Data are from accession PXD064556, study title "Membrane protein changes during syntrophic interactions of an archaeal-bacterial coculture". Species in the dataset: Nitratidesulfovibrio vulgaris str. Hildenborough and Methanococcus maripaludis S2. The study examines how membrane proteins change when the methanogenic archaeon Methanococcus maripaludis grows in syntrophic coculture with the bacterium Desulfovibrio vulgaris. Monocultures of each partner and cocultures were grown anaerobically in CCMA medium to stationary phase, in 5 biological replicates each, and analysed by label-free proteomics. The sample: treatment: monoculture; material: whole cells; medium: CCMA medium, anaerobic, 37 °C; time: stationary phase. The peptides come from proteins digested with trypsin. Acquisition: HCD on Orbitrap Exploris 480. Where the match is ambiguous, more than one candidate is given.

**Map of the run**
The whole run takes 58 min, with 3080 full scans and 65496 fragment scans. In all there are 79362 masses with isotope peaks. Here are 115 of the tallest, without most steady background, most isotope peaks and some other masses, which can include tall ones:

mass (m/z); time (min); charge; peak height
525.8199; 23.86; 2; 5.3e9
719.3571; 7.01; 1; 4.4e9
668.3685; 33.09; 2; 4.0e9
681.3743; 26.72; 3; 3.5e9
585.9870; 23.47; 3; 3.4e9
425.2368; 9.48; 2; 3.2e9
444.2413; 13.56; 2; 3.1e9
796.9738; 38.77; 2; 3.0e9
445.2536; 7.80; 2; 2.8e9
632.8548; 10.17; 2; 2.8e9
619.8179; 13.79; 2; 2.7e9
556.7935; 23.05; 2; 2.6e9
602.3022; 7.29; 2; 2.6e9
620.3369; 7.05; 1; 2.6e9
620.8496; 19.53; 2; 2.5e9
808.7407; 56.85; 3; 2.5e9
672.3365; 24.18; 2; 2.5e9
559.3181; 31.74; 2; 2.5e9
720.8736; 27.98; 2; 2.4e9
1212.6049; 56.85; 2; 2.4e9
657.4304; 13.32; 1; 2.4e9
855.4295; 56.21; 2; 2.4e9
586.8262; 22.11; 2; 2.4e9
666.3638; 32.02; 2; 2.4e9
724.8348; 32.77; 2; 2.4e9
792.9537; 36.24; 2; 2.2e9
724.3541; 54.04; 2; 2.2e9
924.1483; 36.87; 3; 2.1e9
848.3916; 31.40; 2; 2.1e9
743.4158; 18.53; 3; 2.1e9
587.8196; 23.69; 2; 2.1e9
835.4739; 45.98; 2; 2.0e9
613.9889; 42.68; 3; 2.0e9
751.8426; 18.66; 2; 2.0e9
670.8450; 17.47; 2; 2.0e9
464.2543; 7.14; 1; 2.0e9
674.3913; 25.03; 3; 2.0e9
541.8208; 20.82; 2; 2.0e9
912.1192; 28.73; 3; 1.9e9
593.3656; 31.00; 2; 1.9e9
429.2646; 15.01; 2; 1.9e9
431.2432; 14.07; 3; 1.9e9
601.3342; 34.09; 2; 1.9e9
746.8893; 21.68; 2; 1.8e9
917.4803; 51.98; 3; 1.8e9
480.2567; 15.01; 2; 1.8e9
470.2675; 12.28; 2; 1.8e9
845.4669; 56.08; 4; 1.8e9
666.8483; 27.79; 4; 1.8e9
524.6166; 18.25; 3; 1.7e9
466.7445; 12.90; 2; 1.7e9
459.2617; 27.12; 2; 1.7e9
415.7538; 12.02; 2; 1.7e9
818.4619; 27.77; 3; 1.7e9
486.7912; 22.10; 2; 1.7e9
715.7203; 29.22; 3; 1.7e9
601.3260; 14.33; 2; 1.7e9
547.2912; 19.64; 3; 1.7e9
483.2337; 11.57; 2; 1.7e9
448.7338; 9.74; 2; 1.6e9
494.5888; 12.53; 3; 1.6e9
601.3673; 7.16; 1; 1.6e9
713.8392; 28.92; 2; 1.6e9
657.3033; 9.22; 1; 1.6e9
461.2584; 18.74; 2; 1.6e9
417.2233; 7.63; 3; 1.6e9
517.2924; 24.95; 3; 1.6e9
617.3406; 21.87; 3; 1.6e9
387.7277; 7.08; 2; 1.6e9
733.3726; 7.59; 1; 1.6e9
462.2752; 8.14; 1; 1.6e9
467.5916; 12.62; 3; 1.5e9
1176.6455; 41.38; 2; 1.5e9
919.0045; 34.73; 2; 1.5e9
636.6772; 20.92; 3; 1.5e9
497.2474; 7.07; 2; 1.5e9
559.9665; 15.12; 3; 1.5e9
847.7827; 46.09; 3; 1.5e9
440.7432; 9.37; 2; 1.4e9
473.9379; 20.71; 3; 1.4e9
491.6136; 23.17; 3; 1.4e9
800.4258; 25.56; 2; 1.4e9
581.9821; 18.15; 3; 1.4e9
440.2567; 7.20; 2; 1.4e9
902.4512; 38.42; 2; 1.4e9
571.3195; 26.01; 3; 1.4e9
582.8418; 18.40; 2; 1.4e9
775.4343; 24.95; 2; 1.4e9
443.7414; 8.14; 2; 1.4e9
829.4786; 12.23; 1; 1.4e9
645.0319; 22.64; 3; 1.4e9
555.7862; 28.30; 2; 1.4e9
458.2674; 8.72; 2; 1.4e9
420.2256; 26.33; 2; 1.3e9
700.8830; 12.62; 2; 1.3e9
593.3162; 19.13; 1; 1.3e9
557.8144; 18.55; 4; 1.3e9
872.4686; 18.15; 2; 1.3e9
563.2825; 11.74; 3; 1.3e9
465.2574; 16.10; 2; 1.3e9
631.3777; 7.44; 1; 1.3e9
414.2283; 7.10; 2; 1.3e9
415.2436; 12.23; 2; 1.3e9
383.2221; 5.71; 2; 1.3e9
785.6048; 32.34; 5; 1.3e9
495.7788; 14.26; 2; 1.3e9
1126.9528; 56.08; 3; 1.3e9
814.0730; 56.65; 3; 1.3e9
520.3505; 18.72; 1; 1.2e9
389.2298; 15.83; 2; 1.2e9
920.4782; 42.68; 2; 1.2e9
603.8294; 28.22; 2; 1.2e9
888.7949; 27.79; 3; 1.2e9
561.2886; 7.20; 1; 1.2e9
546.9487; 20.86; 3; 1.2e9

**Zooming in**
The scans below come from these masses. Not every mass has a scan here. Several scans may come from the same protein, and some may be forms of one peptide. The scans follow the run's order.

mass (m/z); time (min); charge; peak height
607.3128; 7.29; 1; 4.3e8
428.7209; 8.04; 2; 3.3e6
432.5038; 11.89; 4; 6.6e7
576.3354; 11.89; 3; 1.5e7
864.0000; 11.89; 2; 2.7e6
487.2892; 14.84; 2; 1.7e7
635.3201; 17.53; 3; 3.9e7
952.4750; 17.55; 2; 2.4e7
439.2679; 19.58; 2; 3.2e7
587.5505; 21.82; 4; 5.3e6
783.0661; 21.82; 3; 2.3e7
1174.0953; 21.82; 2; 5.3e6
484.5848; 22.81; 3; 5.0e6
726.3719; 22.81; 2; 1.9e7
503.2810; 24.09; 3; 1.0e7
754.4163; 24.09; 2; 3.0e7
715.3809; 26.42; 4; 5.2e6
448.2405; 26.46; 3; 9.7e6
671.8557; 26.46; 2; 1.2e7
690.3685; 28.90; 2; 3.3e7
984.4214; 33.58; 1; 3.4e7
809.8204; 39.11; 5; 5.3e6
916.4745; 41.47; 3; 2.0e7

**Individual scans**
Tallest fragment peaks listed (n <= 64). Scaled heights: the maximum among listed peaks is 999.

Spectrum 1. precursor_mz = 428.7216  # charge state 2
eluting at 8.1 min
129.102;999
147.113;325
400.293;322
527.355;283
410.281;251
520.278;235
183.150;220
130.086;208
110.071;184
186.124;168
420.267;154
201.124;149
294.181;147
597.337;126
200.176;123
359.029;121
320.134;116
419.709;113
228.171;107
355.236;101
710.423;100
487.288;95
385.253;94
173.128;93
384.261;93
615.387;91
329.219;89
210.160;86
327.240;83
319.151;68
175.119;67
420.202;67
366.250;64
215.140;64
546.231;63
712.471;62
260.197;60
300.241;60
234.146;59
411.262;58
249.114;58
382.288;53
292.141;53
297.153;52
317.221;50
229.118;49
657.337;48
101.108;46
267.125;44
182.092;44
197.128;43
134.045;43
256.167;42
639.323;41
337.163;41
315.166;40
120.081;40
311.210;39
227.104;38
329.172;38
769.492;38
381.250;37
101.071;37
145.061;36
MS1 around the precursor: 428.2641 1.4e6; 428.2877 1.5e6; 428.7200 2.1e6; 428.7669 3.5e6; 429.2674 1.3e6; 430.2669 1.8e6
Matched peaks: 147.113 y1 +K, 294.181 y2 +F, 520.278 y4 +PE, 657.337 y5 +H, 329.172 y5^2, 337.163 b3 +QAH, 129.102 y1-H2O, 130.086 y1-NH3, 639.323 y5-H2O, 182.092 b2-H2O, 319.151 b3-H2O, 320.134 b3-NH3, 546.231 b5-NH3, 101.071 a1, 420.202 precursor-NH3^2, 101.108 imm K, 110.071 imm H, 120.081 imm F
Rank 1: QAHPEFK (prob. 0.95)

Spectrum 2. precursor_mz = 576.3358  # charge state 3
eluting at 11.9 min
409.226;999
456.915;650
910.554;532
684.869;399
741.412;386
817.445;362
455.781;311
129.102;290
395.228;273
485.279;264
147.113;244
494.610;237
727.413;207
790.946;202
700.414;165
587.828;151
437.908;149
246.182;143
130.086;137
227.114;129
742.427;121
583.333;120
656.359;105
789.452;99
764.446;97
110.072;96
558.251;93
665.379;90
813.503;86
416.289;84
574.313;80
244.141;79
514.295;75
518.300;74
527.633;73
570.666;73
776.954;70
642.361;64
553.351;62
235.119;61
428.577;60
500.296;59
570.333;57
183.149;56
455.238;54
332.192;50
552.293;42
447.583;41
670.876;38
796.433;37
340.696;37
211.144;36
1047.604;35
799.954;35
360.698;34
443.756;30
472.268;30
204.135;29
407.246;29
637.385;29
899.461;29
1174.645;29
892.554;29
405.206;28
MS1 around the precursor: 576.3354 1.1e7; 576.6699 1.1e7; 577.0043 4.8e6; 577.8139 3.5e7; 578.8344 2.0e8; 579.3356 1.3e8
Matched peaks: 147.113 y1 +K, 246.182 y2 +V, 416.289 y4 +GL, 553.351 y5 +H, 700.414 y6 +F, 813.503 y7 +L, 910.554 y8 +P, 455.781 y8^2, 1047.604 y9 +H, 742.427 y13^2, 244.141 b2 +SR, 455.238 b4 +PN, 583.333 b5 +K, 340.696 b6^2 +P, 817.445 b7 +H, 409.226 b7^2, 514.295 b9^2 +PL, 1174.645 b10 +F, 587.828 b10^2, 656.359 b11^2 +H, 684.869 b12^2 +G, 741.412 b13^2 +L, 790.946 b14^2 +V, 129.102 y1-H2O, 130.086 y1-NH3, 227.114 b2-NH3, 789.452 a7, 570.333 precursor-H2O^3, 183.149 internal PL-CO, 211.144 internal PL, 235.119 internal PH, 552.293 internal PLFHG, 574.313 internal PNKPH, 665.379 internal PLFHGL, 110.072 imm H, 570.666 precursor-H2O^3 isotope
Rank 1: SRPNKPHPLFHGLVK (prob. 0.99)

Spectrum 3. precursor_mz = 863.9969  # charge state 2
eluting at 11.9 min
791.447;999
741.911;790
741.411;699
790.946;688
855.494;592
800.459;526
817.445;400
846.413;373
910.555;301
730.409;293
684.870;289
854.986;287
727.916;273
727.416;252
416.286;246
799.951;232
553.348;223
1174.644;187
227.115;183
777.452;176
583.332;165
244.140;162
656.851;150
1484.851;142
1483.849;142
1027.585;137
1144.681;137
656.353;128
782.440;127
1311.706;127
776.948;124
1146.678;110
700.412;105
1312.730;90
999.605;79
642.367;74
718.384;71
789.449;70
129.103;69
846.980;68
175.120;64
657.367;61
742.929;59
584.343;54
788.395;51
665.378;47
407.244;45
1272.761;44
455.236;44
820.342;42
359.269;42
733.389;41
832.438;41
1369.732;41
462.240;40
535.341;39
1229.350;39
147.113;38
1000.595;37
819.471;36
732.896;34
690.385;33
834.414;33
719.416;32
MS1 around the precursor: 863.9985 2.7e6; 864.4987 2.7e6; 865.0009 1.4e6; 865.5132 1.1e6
Same neutral mass as scan 2, in a different charge state and at about the same time. Shared peaks include that scan's b12^2, b13^2, b14^2, y1, y4, y5, y6 and y8.
Matched peaks: 147.113 y1 +K, 359.269 y3 +LV, 416.286 y4 +G, 553.348 y5 +H, 700.412 y6 +F, 910.555 y8 +PL, 1144.681 y10 +PH, 1272.761 y11 +K, 1483.849 y13 +PN, 244.140 b2 +SR, 455.236 b4 +PN, 583.332 b5 +K, 817.445 b7 +PH, 1027.585 b9 +PL, 1174.644 b10 +F, 1311.706 b11 +H, 656.353 b11^2, 684.870 b12^2 +G, 741.411 b13^2 +L, 790.946 b14^2 +V, 129.103 y1-H2O, 227.115 b2-NH3, 732.896 b13-NH3^2, 782.440 b14-NH3^2, 789.449 a7, 854.986 precursor-H2O^2, 855.494 precursor-NH3^2, 407.244 internal HGLV, 665.378 internal PLFHGL, 656.851 b11^2 isotope, 741.911 b13^2 isotope, 791.447 b14^2 isotope, 1484.851 y13 isotope
Rank 1: SRPNKPHPLFHGLVK (prob. 0.99)

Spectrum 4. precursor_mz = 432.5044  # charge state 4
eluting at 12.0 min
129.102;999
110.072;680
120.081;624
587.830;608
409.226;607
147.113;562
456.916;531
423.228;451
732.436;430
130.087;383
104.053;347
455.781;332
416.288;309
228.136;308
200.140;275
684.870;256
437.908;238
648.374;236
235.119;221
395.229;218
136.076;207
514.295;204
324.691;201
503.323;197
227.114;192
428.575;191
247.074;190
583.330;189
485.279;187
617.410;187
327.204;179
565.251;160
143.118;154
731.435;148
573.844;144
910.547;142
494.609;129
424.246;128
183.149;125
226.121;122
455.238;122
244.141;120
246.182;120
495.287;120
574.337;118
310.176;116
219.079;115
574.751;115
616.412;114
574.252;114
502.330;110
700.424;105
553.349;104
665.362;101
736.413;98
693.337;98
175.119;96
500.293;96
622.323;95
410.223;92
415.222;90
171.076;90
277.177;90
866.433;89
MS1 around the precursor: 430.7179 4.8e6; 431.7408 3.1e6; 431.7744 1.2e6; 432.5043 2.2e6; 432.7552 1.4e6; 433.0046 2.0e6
The same neutral mass as scan 2, at another charge and at about the same time. Recurring here: that scan's b10^2, b12^2, y1, y2, y4, y5, y8 and y8^2.
Matched peaks: 147.113 y1 +K, 246.182 y2 +V, 416.288 y4 +GL, 553.349 y5 +H, 277.177 y5^2, 910.547 y8 +PLF, 455.781 y8^2, 495.287 y13^3, 244.141 b2 +SR, 455.238 b4 +PN, 583.330 b5 +K, 409.226 b7^2 +PH, 514.295 b9^2 +PL, 587.830 b10^2 +F, 437.908 b11^3 +H, 684.870 b12^2 +G, 456.916 b12^3, 494.609 b13^3 +L, 129.102 y1-H2O, 130.087 y1-NH3, 227.114 b2-NH3, 235.119 internal PH, 110.072 imm H, 120.081 imm F
Rank 1: SRPNKPHPLFHGLVK (prob. 0.99)

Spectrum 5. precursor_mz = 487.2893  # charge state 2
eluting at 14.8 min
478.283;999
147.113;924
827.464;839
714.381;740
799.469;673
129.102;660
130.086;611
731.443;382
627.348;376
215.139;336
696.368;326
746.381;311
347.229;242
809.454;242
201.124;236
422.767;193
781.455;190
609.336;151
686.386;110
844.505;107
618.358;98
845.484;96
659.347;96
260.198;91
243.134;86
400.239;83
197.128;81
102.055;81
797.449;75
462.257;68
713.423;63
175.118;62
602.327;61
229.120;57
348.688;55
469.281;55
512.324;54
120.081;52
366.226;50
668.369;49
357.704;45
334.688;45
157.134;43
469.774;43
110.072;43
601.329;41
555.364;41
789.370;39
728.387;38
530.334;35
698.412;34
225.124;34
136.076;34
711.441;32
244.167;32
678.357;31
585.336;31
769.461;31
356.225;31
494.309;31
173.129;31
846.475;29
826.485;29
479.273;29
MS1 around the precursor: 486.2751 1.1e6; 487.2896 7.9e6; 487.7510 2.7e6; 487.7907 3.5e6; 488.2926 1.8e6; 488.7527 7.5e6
Matched peaks: 147.113 y1 +K, 260.198 y2 +I, 347.229 y3 +S, 462.257 y4 +D, 618.358 y5 +R, 731.443 y6 +L, 366.226 y6^2, 422.767 y7^2 +L, 243.134 b2 +EL, 512.324 b4 +LR, 627.348 b5 +D, 714.381 b6 +S, 827.464 b7 +I, 129.102 y1-H2O, 130.086 y1-NH3, 601.329 y5-NH3, 225.124 b2-H2O, 494.309 b4-H2O, 609.336 b5-H2O, 696.368 b6-H2O, 348.688 b6-H2O^2, 809.454 b7-H2O, 102.055 a1, 215.139 a2, 686.386 a6, 799.469 a7, 478.283 precursor-H2O^2, 173.129 internal SI-CO, 201.124 internal SI
Rank 1: ELLRDSIK (prob. 0.99)

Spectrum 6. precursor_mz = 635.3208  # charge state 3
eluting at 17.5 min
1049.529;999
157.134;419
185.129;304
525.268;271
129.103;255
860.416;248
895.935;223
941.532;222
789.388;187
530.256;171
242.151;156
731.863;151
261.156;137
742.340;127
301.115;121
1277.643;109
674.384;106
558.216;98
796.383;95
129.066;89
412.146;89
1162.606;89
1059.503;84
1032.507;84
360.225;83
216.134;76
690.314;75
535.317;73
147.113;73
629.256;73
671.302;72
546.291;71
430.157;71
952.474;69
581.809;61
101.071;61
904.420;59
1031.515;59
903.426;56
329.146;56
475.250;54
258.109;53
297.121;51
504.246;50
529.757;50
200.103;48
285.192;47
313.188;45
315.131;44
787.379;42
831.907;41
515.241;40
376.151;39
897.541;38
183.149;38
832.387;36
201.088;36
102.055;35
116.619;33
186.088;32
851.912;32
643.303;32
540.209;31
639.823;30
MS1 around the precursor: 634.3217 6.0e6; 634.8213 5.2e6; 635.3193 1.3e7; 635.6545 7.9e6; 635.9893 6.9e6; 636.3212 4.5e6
Matched peaks: 147.113 y1 +K, 261.156 y2 +N, 360.225 y3 +V, 475.250 y4 +D, 546.291 y5 +A, 674.384 y6 +K, 1049.529 y9 +PYD, 525.268 y9^2, 1162.606 y10 +I, 581.809 y10^2, 1277.643 y11 +D, 731.863 y13^2 +GQ, 796.383 y14^2 +E, 831.907 y15^2 +A, 860.416 y16^2 +G, 895.935 y17^2 +A, 185.129 b2 +IA, 242.151 b3 +G, 313.188 b4 +A, 742.340 b8, 952.474 b10 +IP, 129.103 y1-H2O, 1031.515 y9-H2O, 1032.507 y9-NH3, 787.379 y14-H2O^2, 157.134 a2, 285.192 a4, 129.066 internal AG, 186.088 internal GQ, 200.103 internal AGA, 201.088 internal AE, 258.109 internal GAE, 297.121 internal EGQ-H2O, 301.115 internal GQD, 315.131 internal EGQ, 329.146 internal DVN, 376.151 internal PYD, 430.157 internal EGQD, 504.246 internal PYDK, 690.314 internal PYDKAD, 101.071 imm Q, 102.055 imm E
Rank 1: IAGAEGQDIPYDKADVNK (prob. 0.99)

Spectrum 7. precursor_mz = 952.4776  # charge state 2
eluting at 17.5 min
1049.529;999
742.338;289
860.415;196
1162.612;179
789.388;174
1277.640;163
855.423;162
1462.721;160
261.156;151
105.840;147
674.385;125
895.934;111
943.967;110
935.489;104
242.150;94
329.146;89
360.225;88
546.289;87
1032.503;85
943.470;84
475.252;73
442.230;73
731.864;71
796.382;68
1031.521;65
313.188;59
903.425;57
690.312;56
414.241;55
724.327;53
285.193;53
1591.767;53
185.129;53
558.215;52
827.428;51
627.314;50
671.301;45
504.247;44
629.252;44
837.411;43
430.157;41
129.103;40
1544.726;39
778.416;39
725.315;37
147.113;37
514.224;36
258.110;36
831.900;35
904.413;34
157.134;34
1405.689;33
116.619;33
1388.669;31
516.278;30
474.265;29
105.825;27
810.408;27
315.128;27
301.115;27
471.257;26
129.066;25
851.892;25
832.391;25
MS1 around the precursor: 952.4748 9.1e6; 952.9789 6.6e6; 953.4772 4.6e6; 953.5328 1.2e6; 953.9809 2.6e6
Same neutral mass as scan 6, at another charge and at about the same time. Recurring here: scan 6's y9, y10, y11, y13^2, y14^2, y15^2, y16^2 and y17^2.
Matched peaks: 147.113 y1 +K, 261.156 y2 +N, 360.225 y3 +V, 475.252 y4 +D, 546.289 y5 +A, 674.385 y6 +K, 1049.529 y9 +PYD, 1162.612 y10 +I, 1277.640 y11 +D, 1405.689 y12 +Q, 1462.721 y13 +G, 731.864 y13^2, 1591.767 y14 +E, 796.382 y14^2, 831.900 y15^2 +A, 860.415 y16^2 +G, 895.934 y17^2 +A, 185.129 b2 +IA, 242.150 b3 +G, 313.188 b4 +A, 442.230 b5 +E, 627.314 b7 +GQ, 742.338 b8 +D, 855.423 b9 +I, 1544.726 b15, 129.103 y1-H2O, 1031.521 y9-H2O, 1032.503 y9-NH3, 1388.669 y12-NH3, 724.327 b8-H2O, 725.315 b8-NH3, 837.411 b9-H2O, 157.134 a2, 285.193 a4, 827.428 a9, 943.470 precursor-H2O^2, 943.967 precursor-NH3^2, 129.066 internal AG, 258.110 internal GAE, 301.115 internal GQD, 315.128 internal EGQ, 329.146 internal DVN, 430.157 internal EGQD, 504.247 internal PYDK, 690.312 internal PYDKAD
Rank 1: IAGAEGQDIPYDKADVNK (prob. 0.99)

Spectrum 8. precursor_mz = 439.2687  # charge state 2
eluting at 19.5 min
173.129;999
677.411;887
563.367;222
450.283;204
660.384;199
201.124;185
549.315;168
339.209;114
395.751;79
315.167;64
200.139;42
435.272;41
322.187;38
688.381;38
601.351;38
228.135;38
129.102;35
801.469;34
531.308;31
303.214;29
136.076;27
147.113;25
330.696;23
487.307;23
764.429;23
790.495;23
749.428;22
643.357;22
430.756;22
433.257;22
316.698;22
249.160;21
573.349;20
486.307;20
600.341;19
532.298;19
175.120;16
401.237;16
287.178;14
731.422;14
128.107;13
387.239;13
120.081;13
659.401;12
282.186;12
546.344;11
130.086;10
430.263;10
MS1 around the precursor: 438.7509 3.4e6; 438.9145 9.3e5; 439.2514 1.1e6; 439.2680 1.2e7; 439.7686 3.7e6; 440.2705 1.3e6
Matched peaks: 147.113 y1 +K, 303.214 y2 +R, 450.283 y3 +F, 563.367 y4 +L, 282.186 y4^2, 677.411 y5 +N, 339.209 y5^2, 790.495 y6 +L, 395.751 y6^2, 201.124 b2 +SL, 315.167 b3 +N, 731.422 b6 +LFR, 129.102 y1-H2O, 130.086 y1-NH3, 433.257 y3-NH3, 546.344 y4-NH3, 660.384 y5-NH3, 330.696 y5-NH3^2, 387.239 y6-NH3^2, 173.129 a2, 430.263 precursor-H2O^2, 430.756 precursor-NH3^2, 200.139 internal LN-CO, 228.135 internal LN, 531.308 internal NLFR, 120.081 imm F
Rank 1: SLNLFRK (prob. 0.99)

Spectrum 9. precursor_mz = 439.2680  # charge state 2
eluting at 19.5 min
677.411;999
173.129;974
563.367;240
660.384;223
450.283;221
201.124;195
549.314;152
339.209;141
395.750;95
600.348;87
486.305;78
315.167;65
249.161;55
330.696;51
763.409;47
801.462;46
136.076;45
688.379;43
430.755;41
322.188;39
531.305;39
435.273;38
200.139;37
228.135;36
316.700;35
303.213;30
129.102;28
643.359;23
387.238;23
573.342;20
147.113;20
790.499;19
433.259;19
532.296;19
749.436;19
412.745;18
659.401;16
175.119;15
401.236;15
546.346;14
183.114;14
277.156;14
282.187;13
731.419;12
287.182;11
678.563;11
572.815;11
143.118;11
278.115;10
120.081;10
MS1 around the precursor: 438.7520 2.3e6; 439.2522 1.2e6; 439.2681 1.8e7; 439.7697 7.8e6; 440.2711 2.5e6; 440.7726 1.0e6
Same precursor as scan 8 and at about the same time. The peaks in common include scan 8's y2, y3, y4, y4^2, y5, y5^2, y6 and y6^2.
Matched peaks: 147.113 y1 +K, 303.213 y2 +R, 450.283 y3 +F, 563.367 y4 +L, 282.187 y4^2, 677.411 y5 +N, 339.209 y5^2, 790.499 y6 +L, 395.750 y6^2, 201.124 b2 +SL, 315.167 b3 +N, 731.419 b6 +LFR, 129.102 y1-H2O, 433.259 y3-NH3, 546.346 y4-NH3, 660.384 y5-NH3, 330.696 y5-NH3^2, 387.238 y6-NH3^2, 183.114 b2-H2O, 173.129 a2, 430.755 precursor-NH3^2, 200.139 internal LN-CO, 228.135 internal LN, 531.305 internal NLFR, 120.081 imm F
Rank 1: SLNLFRK (prob. 0.99)

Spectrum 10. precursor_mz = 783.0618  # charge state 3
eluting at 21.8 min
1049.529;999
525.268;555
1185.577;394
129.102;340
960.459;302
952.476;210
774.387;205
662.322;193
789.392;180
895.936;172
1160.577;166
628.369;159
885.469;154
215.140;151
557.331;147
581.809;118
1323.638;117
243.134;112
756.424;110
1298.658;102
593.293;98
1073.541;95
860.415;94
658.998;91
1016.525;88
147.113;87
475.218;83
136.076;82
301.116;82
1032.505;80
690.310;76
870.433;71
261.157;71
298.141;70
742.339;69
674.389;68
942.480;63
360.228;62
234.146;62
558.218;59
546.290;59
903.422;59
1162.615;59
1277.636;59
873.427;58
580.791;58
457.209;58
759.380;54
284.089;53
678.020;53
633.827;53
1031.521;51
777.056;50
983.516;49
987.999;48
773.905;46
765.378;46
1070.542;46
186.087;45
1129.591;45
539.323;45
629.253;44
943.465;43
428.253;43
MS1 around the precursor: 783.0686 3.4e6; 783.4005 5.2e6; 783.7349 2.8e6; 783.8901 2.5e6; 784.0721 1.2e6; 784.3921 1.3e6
Against scan 7, the neutral mass is about 443.22 Da heavier. Recurring here: scan 7's y3, y5, y6, y9, y10, y11, y16^2 and y17^2. Moved by the same mass: that scan's b4 to 756.424 (b8 here), b5 to 885.469 (b9 here), b7 to 1070.542 (b11 here), b8 to 1185.577 (b12 here), b9 to 1298.658 (b13 here).
Matched peaks: 147.113 y1 +K, 261.157 y2 +N, 360.228 y3 +V, 546.290 y5 +AD, 674.389 y6 +K, 952.476 y8 +YD, 1049.529 y9 +P, 525.268 y9^2, 1162.615 y10 +I, 581.809 y10^2, 1277.636 y11 +D, 860.415 y16^2, 895.936 y17^2 +A, 1016.525 y19^2 +KI, 678.020 y19^3, 557.331 b5, 628.369 b6 +A, 756.424 b8 +GA, 885.469 b9 +E, 1070.542 b11 +GQ, 1185.577 b12 +D, 593.293 b12^2, 1298.658 b13 +I, 129.102 y1-H2O, 1031.521 y9-H2O, 1032.505 y9-NH3, 943.465 y18-H2O^2, 298.141 b3-H2O, 539.323 b5-H2O, 777.056 precursor-H2O^3, 186.087 internal GQ, 301.116 internal GQD, 690.310 internal PYDKAD, 136.076 imm Y
Rank 1: DSIKIAGAEGQDIPYDKADVNK (prob. 0.90)

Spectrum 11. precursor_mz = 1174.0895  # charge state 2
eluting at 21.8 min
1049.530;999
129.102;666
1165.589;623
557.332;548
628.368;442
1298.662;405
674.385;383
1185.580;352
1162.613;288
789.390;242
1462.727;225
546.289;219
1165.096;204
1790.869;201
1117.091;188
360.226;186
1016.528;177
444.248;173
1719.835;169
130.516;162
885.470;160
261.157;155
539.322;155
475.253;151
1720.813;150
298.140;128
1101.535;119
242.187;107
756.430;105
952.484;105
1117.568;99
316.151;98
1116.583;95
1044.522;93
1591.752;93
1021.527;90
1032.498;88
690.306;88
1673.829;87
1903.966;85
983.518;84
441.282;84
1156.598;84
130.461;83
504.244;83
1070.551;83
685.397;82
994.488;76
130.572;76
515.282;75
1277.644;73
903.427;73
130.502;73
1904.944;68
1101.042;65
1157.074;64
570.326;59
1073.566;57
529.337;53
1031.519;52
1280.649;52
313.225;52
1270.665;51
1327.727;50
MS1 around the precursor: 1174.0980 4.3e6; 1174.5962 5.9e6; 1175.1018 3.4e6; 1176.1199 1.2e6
The same neutral mass as scan 10, at another charge and at about the same time. The peaks in common include scan 10's y3, y5, y6, y8, y9, y10, y11 and y19^2.
Matched peaks: 261.157 y2 +NK, 360.226 y3 +V, 475.253 y4 +D, 546.289 y5 +A, 674.385 y6 +K, 952.484 y8 +YD, 1049.530 y9 +P, 1162.613 y10 +I, 1277.644 y11 +D, 1462.727 y13 +GQ, 1591.752 y14 +E, 1719.835 y16 +GA, 1790.869 y17 +A, 1903.966 y18 +I, 1016.528 y19^2 +K, 1116.583 y21^2 +SI, 316.151 b3 +DSI, 444.248 b4 +K, 557.332 b5 +I, 628.368 b6 +A, 685.397 b7 +G, 756.430 b8 +A, 885.470 b9 +E, 1070.551 b11 +GQ, 1185.580 b12 +D, 1298.662 b13 +I, 1673.829 b16 +PYD, 994.488 b19^2 +KAD, 1101.042 b21^2 +VN, 129.102 y1-H2O, 1031.519 y9-H2O, 1032.498 y9-NH3, 298.140 b3-H2O, 539.322 b5-H2O, 1280.649 b13-H2O, 529.337 a5, 1270.665 a13, 1165.096 precursor-H2O^2, 1165.589 precursor-NH3^2, 242.187 internal IK, 313.225 internal KIA, 504.244 internal PYDK, 1101.535 b21^2 isotope, 1117.091 y21^2 isotope
Rank 1: DSIKIAGAEGQDIPYDKADVNK (prob. 0.90)

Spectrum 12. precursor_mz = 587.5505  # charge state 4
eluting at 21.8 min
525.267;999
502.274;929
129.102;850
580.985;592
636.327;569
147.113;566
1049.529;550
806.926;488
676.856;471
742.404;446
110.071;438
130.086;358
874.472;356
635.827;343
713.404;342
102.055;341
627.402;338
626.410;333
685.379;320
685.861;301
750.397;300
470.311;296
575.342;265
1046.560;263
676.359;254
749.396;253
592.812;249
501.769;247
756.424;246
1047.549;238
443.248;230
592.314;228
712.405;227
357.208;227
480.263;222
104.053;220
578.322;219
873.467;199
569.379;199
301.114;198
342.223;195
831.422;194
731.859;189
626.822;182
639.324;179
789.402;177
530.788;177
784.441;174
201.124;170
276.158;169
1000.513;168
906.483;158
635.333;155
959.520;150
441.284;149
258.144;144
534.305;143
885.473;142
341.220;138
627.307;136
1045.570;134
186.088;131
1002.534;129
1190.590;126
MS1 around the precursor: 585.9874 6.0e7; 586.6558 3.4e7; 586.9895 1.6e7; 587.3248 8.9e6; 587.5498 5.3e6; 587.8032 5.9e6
Same neutral mass as scan 11, at another charge and at about the same time. Recurring here: that scan's b8, b9 and y9.
Matched peaks: 147.113 y1 +K, 789.402 y7, 1049.529 y9 +PY, 525.267 y9^2, 639.324 y11^2 +DI, 731.859 y13^2 +GQ, 685.379 b7, 756.424 b8 +A, 885.473 b9 +E, 129.102 y1-H2O, 130.086 y1-NH3, 301.114 internal GQD, 102.055 imm E
Rank 1: DSIKIAGAEGQDIPYDKADVNK (prob. 0.90)

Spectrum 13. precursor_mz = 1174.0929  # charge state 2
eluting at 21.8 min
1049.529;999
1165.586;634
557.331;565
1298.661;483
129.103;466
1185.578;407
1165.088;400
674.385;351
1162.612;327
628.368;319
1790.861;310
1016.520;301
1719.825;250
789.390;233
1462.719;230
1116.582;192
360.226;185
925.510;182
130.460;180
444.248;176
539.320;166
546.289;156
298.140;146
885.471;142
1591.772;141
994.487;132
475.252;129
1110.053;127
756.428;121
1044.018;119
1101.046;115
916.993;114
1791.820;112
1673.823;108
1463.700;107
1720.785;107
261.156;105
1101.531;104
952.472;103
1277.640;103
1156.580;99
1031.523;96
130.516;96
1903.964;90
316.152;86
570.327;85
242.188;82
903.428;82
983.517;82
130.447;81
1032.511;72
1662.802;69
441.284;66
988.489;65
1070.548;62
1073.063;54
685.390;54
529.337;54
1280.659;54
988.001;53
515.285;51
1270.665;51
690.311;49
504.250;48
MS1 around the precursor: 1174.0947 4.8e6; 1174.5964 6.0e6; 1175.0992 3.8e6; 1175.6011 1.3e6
Same neutral mass as scan 12, in a different charge state and at about the same time. The peaks in common include scan 12's b7, b8, b9 and y9.
Matched peaks: 261.156 y2 +NK, 360.226 y3 +V, 475.252 y4 +D, 546.289 y5 +A, 674.385 y6 +K, 952.472 y8 +YD, 1049.529 y9 +P, 1162.612 y10 +I, 1277.640 y11 +D, 1462.719 y13 +GQ, 1591.772 y14 +E, 1662.802 y15 +A, 1719.825 y16 +G, 1790.861 y17 +A, 1016.520 y19^2 +KI, 1073.063 y20^2 +I, 1116.582 y21^2 +S, 316.152 b3 +DSI, 444.248 b4 +K, 557.331 b5 +I, 628.368 b6 +A, 685.390 b7 +G, 756.428 b8 +A, 885.471 b9 +E, 1070.548 b11 +GQ, 1185.578 b12 +D, 1298.661 b13 +I, 994.487 b19^2, 1044.018 b20^2 +V, 1101.046 b21^2 +N, 129.103 y1-H2O, 1031.523 y9-H2O, 1032.511 y9-NH3, 298.140 b3-H2O, 539.320 b5-H2O, 1280.659 b13-H2O, 529.337 a5, 1270.665 a13, 1165.088 precursor-H2O^2, 1165.586 precursor-NH3^2, 242.188 internal IK, 504.250 internal PYDK, 690.311 internal PYDKAD
Rank 1: DSIKIAGAEGQDIPYDKADVNK (prob. 0.99)

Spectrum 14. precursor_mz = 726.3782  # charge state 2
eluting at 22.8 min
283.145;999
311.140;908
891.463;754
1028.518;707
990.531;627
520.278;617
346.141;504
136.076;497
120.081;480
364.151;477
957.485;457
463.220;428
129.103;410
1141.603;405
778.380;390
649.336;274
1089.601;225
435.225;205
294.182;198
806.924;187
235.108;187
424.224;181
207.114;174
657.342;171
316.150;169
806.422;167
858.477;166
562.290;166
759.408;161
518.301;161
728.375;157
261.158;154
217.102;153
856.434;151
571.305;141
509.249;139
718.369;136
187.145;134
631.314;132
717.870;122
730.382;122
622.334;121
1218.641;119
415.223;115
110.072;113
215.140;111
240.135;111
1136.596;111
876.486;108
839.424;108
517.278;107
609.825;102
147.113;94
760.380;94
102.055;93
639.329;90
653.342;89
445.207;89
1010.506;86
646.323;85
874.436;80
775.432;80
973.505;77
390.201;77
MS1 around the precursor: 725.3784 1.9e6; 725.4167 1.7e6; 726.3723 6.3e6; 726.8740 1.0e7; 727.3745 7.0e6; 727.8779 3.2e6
Relative to scan 1, this peptide measures about 595.31 Da heavier. The peaks in common include that scan's y1, y2, y4 and y5.
Matched peaks: 147.113 y1 +K, 294.182 y2 +F, 520.278 y4 +PE, 657.342 y5 +H, 728.375 y6 +A, 856.434 y7 +Q, 957.485 y8 +T, 1028.518 y9 +A, 1141.603 y10 +I, 571.305 y10^2, 311.140 b2 +YF, 424.224 b3 +I, 129.103 y1-H2O, 639.329 y5-H2O, 1010.506 y9-H2O, 778.380 b7-NH3, 283.145 a2, 102.055 imm E, 110.072 imm H, 120.081 imm F, 136.076 imm Y
Rank 1: YFIATQAHPEFK (prob. 0.90)

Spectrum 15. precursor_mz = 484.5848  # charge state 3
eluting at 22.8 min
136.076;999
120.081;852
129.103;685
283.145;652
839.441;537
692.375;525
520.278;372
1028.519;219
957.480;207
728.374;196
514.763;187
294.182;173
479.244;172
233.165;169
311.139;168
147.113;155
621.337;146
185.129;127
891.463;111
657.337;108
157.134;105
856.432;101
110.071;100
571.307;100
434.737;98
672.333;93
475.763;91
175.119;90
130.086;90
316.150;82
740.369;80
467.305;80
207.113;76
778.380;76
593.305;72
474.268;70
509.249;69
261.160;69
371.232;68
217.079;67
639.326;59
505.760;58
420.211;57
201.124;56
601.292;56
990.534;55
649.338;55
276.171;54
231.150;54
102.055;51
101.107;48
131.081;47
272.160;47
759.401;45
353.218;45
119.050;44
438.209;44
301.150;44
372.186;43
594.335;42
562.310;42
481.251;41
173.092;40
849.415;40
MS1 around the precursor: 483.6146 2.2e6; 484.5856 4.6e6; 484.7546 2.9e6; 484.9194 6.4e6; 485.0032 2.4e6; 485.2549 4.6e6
Same neutral mass as scan 14, at another charge and at about the same time. Recurring here: scan 14's y2, y4, y5, y6, y7, y8, y9 and y10^2.
Matched peaks: 147.113 y1 +K, 294.182 y2 +F, 520.278 y4 +PE, 657.337 y5 +H, 728.374 y6 +A, 856.432 y7 +Q, 957.480 y8 +T, 479.244 y8^2, 1028.519 y9 +A, 514.763 y9^2, 571.307 y10^2 +I, 311.139 b2 +YF, 129.103 y1-H2O, 130.086 y1-NH3, 276.171 y2-H2O, 639.326 y5-H2O, 420.211 y7-NH3^2, 505.760 y9-H2O^2, 778.380 b7-NH3, 283.145 a2, 157.134 internal IA-CO, 173.092 internal AT, 185.129 internal IA, 233.165 internal FI-CO, 261.160 internal FI, 301.150 internal ATQ, 372.186 internal ATQA, 438.209 internal TQAH, 101.107 imm K, 102.055 imm E, 110.071 imm H, 120.081 imm F, 136.076 imm Y
Rank 1: YFIATQAHPEFK (prob. 0.99)

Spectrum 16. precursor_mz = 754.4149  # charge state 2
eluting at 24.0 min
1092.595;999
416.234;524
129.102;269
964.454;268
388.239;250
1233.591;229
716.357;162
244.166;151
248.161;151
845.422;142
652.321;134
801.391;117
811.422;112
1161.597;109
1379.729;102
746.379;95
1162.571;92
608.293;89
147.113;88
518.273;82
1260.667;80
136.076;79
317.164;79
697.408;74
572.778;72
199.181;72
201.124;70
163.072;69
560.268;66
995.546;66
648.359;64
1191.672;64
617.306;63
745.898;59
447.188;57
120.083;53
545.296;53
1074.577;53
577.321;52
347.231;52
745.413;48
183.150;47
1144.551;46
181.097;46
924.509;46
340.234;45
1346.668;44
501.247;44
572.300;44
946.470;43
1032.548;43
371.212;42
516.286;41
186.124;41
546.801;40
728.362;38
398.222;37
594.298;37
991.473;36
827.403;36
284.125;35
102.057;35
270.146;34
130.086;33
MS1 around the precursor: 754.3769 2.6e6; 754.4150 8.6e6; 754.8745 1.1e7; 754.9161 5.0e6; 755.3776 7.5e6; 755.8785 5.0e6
Matched peaks: 147.113 y1 +K, 248.161 y2 +T, 347.231 y3 +V, 577.321 y5 +TE, 648.359 y6 +A, 811.422 y7 +Y, 924.509 y8 +I, 995.546 y9 +A, 1092.595 y10 +P, 546.801 y10^2, 1191.672 y11 +V, 1379.729 y13 +GM, 186.124 b2 +KG, 317.164 b3 +M, 416.234 b4 +V, 697.408 b7 +PAI, 1032.548 b10 +YAT, 1161.597 b11 +E, 1260.667 b12 +V, 129.102 y1-H2O, 130.086 y1-NH3, 1074.577 y10-H2O, 398.222 b4-H2O, 572.300 b11-H2O^2, 388.239 a4, 745.413 precursor-H2O^2, 745.898 precursor-NH3^2, 201.124 internal VT, 516.286 internal PAIYA, 136.076 imm Y
Rank 1: KGMVPAIYATEVTK (prob. 0.99)

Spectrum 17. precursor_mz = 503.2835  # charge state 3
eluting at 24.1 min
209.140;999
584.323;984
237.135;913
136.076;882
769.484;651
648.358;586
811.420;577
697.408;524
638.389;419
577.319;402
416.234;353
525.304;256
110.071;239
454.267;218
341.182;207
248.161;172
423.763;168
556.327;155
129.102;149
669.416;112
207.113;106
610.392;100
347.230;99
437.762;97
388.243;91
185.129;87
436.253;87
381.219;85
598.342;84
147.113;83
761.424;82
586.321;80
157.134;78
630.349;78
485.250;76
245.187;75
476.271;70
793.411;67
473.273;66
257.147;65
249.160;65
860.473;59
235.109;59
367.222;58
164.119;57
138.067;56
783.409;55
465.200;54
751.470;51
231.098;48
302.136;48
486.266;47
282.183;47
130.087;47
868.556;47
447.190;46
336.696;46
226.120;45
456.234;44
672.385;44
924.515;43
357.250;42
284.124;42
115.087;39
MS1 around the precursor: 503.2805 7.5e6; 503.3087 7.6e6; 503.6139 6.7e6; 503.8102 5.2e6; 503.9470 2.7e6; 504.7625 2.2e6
Same neutral mass as scan 16, in a different charge state and at about the same time. Shared peaks include scan 16's b4, b7, y1, y2, y3, y5, y6 and y7.
Matched peaks: 147.113 y1 +K, 248.161 y2 +T, 347.230 y3 +V, 476.271 y4 +E, 577.319 y5 +T, 648.358 y6 +A, 811.420 y7 +Y, 416.234 b4, 257.147 b5^2 +P, 584.323 b6 +A, 697.408 b7 +I, 860.473 b8 +Y, 129.102 y1-H2O, 130.087 y1-NH3, 630.349 y6-H2O, 793.411 y7-H2O, 556.327 a6, 669.416 a7, 157.134 internal AI-CO, 185.129 internal AI, 207.113 internal YA-CO, 231.098 internal TE, 235.109 internal YA, 282.183 internal PAI, 284.124 internal ATE-H2O, 302.136 internal ATE, 465.200 internal YATE, 136.076 imm Y
Rank 1: KGMVPAIYATEVTK (prob. 0.90)

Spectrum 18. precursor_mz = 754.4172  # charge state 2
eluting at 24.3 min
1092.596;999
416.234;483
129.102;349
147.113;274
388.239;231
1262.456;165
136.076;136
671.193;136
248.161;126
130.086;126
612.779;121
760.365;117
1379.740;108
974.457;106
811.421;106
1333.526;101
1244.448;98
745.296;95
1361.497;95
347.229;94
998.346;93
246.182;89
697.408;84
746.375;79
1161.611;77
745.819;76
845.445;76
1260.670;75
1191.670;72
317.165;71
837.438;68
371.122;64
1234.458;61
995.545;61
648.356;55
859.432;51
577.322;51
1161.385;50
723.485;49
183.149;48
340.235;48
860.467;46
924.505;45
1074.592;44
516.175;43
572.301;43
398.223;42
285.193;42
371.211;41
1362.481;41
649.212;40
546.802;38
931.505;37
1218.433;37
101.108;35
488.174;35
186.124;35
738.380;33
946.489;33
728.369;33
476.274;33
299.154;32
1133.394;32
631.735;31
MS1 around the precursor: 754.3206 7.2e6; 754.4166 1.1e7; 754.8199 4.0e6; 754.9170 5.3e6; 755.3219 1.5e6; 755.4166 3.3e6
Same precursor as scan 16 and at about the same time. Shared peaks include scan 16's y6, y7, y8, y9, y10, y10^2, y11 and y13.
Matched peaks: 147.113 y1 +K, 248.161 y2 +T, 347.229 y3 +V, 476.274 y4 +E, 577.322 y5 +T, 648.356 y6 +A, 811.421 y7 +Y, 924.505 y8 +I, 995.545 y9 +A, 1092.596 y10 +P, 546.802 y10^2, 1191.670 y11 +V, 1379.740 y13 +GM, 186.124 b2 +KG, 317.165 b3 +M, 416.234 b4 +V, 697.408 b7 +PAI, 860.467 b8 +Y, 931.505 b9 +A, 1161.611 b11 +TE, 1260.670 b12 +V, 129.102 y1-H2O, 130.086 y1-NH3, 1074.592 y10-H2O, 299.154 b3-H2O, 398.223 b4-H2O, 572.301 b11-H2O^2, 101.108 a1, 388.239 a4, 136.076 imm Y
Rank 1: KGMVPAIYATEVTK (prob. 0.99)

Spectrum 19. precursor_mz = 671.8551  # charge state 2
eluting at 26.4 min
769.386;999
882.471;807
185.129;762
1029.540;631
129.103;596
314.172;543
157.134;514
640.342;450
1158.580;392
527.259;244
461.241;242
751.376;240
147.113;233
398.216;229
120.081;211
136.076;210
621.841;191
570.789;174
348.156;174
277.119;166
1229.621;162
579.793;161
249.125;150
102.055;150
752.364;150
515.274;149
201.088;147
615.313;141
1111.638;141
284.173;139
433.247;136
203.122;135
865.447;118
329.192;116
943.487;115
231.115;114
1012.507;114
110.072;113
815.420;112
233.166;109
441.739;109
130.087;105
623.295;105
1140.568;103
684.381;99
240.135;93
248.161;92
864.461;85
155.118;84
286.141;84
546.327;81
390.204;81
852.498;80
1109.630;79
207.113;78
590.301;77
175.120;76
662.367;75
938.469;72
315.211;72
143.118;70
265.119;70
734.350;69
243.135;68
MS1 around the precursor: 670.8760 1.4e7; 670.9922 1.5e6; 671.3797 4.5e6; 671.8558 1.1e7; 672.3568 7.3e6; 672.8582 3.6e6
Matched peaks: 147.113 y1 +K, 284.173 y2 +H, 398.216 y3 +N, 527.259 y4 +E, 640.342 y5 +L, 769.386 y6 +E, 882.471 y7 +I, 441.739 y7^2, 1029.540 y8 +F, 515.274 y8^2, 1158.580 y9 +E, 579.793 y9^2, 1229.621 y10 +A, 615.313 y10^2, 185.129 b2 +LA, 314.172 b3 +E, 461.241 b4 +F, 129.103 y1-H2O, 130.087 y1-NH3, 751.376 y6-H2O, 752.364 y6-NH3, 864.461 y7-H2O, 865.447 y7-NH3, 1012.507 y8-NH3, 1140.568 y9-H2O, 570.789 y9-H2O^2, 157.134 a2, 433.247 a4, 201.088 internal AE, 243.135 internal IE, 249.125 internal EF-CO, 277.119 internal EF, 348.156 internal AEF, 390.204 internal EFI, 102.055 imm E, 110.072 imm H, 120.081 imm F
Rank 1: LAEFIELENHK (prob. 0.99)

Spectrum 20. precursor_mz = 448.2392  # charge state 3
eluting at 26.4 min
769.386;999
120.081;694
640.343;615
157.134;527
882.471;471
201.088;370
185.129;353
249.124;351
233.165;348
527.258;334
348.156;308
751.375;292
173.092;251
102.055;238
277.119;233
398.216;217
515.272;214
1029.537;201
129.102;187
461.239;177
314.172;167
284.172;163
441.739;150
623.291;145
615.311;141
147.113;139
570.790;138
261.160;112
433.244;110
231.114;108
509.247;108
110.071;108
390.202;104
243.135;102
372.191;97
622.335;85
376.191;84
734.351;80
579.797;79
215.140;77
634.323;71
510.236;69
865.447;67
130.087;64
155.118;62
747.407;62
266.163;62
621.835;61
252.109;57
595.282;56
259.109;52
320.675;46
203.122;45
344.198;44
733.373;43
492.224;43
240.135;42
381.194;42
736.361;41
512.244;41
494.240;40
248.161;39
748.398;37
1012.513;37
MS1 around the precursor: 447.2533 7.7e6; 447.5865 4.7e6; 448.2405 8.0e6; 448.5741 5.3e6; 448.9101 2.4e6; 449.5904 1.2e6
Same neutral mass as scan 19, at another charge and at about the same time. Recurring here: scan 19's y5, y6, y7, y7^2, y8, y8^2, y9^2 and y10^2.
Matched peaks: 147.113 y1 +K, 284.172 y2 +H, 398.216 y3 +N, 527.258 y4 +E, 640.343 y5 +L, 320.675 y5^2, 769.386 y6 +E, 882.471 y7 +I, 441.739 y7^2, 1029.537 y8 +F, 515.272 y8^2, 579.797 y9^2 +E, 615.311 y10^2 +A, 185.129 b2 +LA, 314.172 b3 +E, 461.239 b4 +F, 129.102 y1-H2O, 130.087 y1-NH3, 266.163 y2-H2O, 509.247 y4-H2O, 510.236 y4-NH3, 622.335 y5-H2O, 751.375 y6-H2O, 376.191 y6-H2O^2, 865.447 y7-NH3, 1012.513 y8-NH3, 570.790 y9-H2O^2, 157.134 a2, 433.244 a4, 173.092 internal AE-CO, 201.088 internal AE, 215.140 internal IE-CO, 233.165 internal FI-CO, 243.135 internal IE, 249.124 internal EF-CO, 252.109 internal NH, 259.109 internal EF-H2O, 261.160 internal FI, 277.119 internal EF, 348.156 internal AEF, 372.191 internal EFI-H2O, 390.202 internal EFI, 494.240 internal LENH, 102.055 imm E, 110.071 imm H, 120.081 imm F
Rank 1: LAEFIELENHK (prob. 0.99)

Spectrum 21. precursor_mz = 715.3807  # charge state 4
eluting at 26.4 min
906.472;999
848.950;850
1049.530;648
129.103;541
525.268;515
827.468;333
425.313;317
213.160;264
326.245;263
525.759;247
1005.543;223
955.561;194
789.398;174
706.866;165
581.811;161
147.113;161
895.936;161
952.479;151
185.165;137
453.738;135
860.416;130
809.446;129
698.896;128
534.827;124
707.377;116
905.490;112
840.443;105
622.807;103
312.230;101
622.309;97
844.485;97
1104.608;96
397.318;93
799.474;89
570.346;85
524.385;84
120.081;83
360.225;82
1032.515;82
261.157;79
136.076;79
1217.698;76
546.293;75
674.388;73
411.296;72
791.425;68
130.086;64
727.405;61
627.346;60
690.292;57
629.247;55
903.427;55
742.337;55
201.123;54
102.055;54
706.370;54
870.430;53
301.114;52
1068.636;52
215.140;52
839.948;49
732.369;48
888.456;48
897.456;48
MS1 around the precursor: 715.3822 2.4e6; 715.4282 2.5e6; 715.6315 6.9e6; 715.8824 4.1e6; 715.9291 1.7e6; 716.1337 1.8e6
Against scan 12, this peptide measures about 511.32 Da heavier. Shared peaks include scan 12's y1, y9 and y9^2.
Matched peaks: 147.113 y1 +K, 261.157 y2 +N, 360.225 y3 +V, 546.293 y5 +AD, 674.388 y6 +K, 952.479 y8 +YD, 1049.530 y9 +P, 525.268 y9^2, 581.811 y10^2 +I, 860.416 y16^2, 895.936 y17^2 +A, 627.346 b5, 827.468 b7 +SI, 955.561 b8 +K, 1068.636 b9 +I, 534.827 b9^2, 570.346 b10^2 +A, 698.896 b13^2 +GAE, 727.405 b14^2 +G, 848.950 b16^2 +QD, 905.490 b17^2 +I, 129.103 y1-H2O, 130.086 y1-NH3, 839.948 b16-H2O^2, 840.443 b16-NH3^2, 102.055 a1, 215.140 a2, 799.474 a7, 201.123 internal SI, 301.114 internal GQD, 136.076 imm Y
Rank 1: ELLRDSIKIAGAEGQDIPYDKADVNK (prob. 0.99)
Another precursor seems to contribute: LVLVVPPDHELAK (2+, m/z 715.43): 213.160 b2, 326.245 b3, 425.313 b4, 524.385 b5, 906.472 y8, 1005.543 y9, 1104.608 y10, 1217.698 y11

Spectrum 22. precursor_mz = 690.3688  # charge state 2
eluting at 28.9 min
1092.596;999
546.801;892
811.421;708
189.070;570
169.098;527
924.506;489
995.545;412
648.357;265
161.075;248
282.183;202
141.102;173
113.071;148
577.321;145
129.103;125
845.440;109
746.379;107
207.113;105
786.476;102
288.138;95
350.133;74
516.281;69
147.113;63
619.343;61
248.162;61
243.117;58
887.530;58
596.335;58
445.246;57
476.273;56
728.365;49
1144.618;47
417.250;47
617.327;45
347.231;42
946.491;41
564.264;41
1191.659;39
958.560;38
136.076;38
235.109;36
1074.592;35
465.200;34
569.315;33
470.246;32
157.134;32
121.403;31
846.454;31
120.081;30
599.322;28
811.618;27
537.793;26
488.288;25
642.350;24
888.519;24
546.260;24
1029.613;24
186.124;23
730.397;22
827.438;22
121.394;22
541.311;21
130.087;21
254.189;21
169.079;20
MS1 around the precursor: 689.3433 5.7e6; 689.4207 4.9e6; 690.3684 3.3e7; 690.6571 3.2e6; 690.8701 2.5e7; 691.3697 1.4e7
Compared with scan 16, the neutral mass is about 128.09 Da lighter. Recurring here: that scan's y5, y6, y7, y8, y9, y10, y10^2 and y11. Moved by the same mass: scan 16's b3 to 189.070 (b2 here), b4 to 288.138 (b3 here), b7 to 569.315 (b6 here).
Matched peaks: 147.113 y1 +K, 248.162 y2 +T, 347.231 y3 +V, 476.273 y4 +E, 577.321 y5 +T, 648.357 y6 +A, 811.421 y7 +Y, 924.506 y8 +I, 995.545 y9 +A, 1092.596 y10 +P, 546.801 y10^2, 1191.659 y11 +V, 596.335 y11^2, 189.070 b2 +GM, 288.138 b3 +V, 569.315 b6 +PAI, 129.103 y1-H2O, 130.087 y1-NH3, 1074.592 y10-H2O, 537.793 y10-H2O^2, 161.075 a2, 141.102 internal PA-CO, 169.098 internal PA, 207.113 internal YA-CO, 235.109 internal YA, 282.183 internal PAI, 445.246 internal PAIY, 465.200 internal YATE, 516.281 internal PAIYA, 617.327 internal PAIYAT, 136.076 imm Y
Rank 1: GMVPAIYATEVTK (prob. 0.99)

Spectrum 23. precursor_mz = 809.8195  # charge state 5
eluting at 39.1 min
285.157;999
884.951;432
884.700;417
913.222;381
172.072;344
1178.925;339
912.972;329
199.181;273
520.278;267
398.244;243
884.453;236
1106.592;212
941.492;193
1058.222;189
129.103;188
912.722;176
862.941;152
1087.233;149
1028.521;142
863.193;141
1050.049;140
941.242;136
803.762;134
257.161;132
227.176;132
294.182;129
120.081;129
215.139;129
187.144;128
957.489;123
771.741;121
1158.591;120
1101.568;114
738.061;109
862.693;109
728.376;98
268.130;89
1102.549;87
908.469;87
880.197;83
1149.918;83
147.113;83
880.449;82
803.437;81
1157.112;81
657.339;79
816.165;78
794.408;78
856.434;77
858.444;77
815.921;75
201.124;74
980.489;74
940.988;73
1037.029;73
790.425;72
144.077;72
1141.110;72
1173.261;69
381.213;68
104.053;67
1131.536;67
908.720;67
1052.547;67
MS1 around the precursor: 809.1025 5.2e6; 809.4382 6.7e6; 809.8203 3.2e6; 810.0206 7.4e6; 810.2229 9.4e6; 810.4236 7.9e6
Against scan 14, the neutral mass is about 2593.32 Da heavier. The peaks in common include scan 14's y1, y2, y4, y5, y6, y7, y8 and y9.
Matched peaks: 147.113 y1 +K, 294.182 y2 +F, 520.278 y4 +PE, 657.339 y5 +H, 728.376 y6 +A, 856.434 y7 +Q, 957.489 y8 +T, 1028.521 y9 +A, 790.425 y13^2, 980.489 y16^2 +ENH, 1037.029 y17^2 +L, 1101.568 y18^2 +E, 1058.222 y27^3, 1087.233 y28^3 +S, 1149.918 y30^3 +GM, 1178.925 y31^3 +S, 172.072 b2 +NG, 285.157 b3 +L, 398.244 b4 +I, 1106.592 b30^3, 129.103 y1-H2O, 268.130 b3-NH3, 381.213 b4-NH3, 144.077 a2, 257.161 a3, 199.181 internal LI-CO, 201.124 internal IS, 227.176 internal LI, 104.053 imm M, 120.081 imm F
Rank 1: NGLIISGMSPDGKLAEFIELENHKYFIATQAHPEFK (prob. 0.99)

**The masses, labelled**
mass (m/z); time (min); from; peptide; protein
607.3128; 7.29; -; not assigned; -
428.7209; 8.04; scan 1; QAHPEFK; pyrG
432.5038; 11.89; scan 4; SRPNKPHPLFHGLVK; pyrG
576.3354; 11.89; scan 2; SRPNKPHPLFHGLVK; pyrG
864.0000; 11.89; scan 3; SRPNKPHPLFHGLVK; pyrG
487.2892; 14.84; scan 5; ELLRDSIK; Rhodopsin-like GPCR superfamily:Beta-lactamase-like (Q6M041)
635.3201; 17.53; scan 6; IAGAEGQDIPYDKADVNK; Rhodopsin-like GPCR superfamily:Beta-lactamase-like (Q6M041)
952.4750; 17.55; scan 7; IAGAEGQDIPYDKADVNK; Rhodopsin-like GPCR superfamily:Beta-lactamase-like (Q6M041)
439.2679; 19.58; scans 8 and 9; SLNLFRK; Rhodopsin-like GPCR superfamily:Beta-lactamase-like (Q6M041)
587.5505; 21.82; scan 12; DSIKIAGAEGQDIPYDKADVNK; Rhodopsin-like GPCR superfamily:Beta-lactamase-like (Q6M041)
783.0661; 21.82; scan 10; DSIKIAGAEGQDIPYDKADVNK; Rhodopsin-like GPCR superfamily:Beta-lactamase-like (Q6M041)
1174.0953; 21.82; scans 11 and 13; DSIKIAGAEGQDIPYDKADVNK; Rhodopsin-like GPCR superfamily:Beta-lactamase-like (Q6M041)
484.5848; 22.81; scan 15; YFIATQAHPEFK; pyrG
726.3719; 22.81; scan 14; YFIATQAHPEFK; pyrG
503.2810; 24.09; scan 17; KGMVPAIYATEVTK; Rhodopsin-like GPCR superfamily:Beta-lactamase-like (Q6M041)
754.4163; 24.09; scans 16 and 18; KGMVPAIYATEVTK; Rhodopsin-like GPCR superfamily:Beta-lactamase-like (Q6M041)
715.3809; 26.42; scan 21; ELLRDSIKIAGAEGQDIPYDKADVNK; Rhodopsin-like GPCR superfamily:Beta-lactamase-like (Q6M041)
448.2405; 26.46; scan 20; LAEFIELENHK; pyrG
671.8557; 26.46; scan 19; LAEFIELENHK; pyrG
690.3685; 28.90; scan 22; GMVPAIYATEVTK; Rhodopsin-like GPCR superfamily:Beta-lactamase-like (Q6M041)
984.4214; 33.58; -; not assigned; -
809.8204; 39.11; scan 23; NGLIISGMSPDGKLAEFIELENHKYFIATQAHPEFK; pyrG
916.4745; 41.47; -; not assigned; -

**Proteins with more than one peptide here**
- Scans 1, 2, 3, 4, 14, 15, 19, 20 and 23: 5 peptides of CTP synthase (pyrG, Q6LYU4). These scans cover residues 478-528 of its 533 residues.
- Scans 5, 6, 7, 8, 9, 10, 11, 12, 13, 16, 17, 18, 21 and 22: 7 peptides of Rhodopsin-like GPCR superfamily:Beta-lactamase-like (MMP0431, Q6M041). These scans cover residues 71-84 and 89-121 of its 433 residues.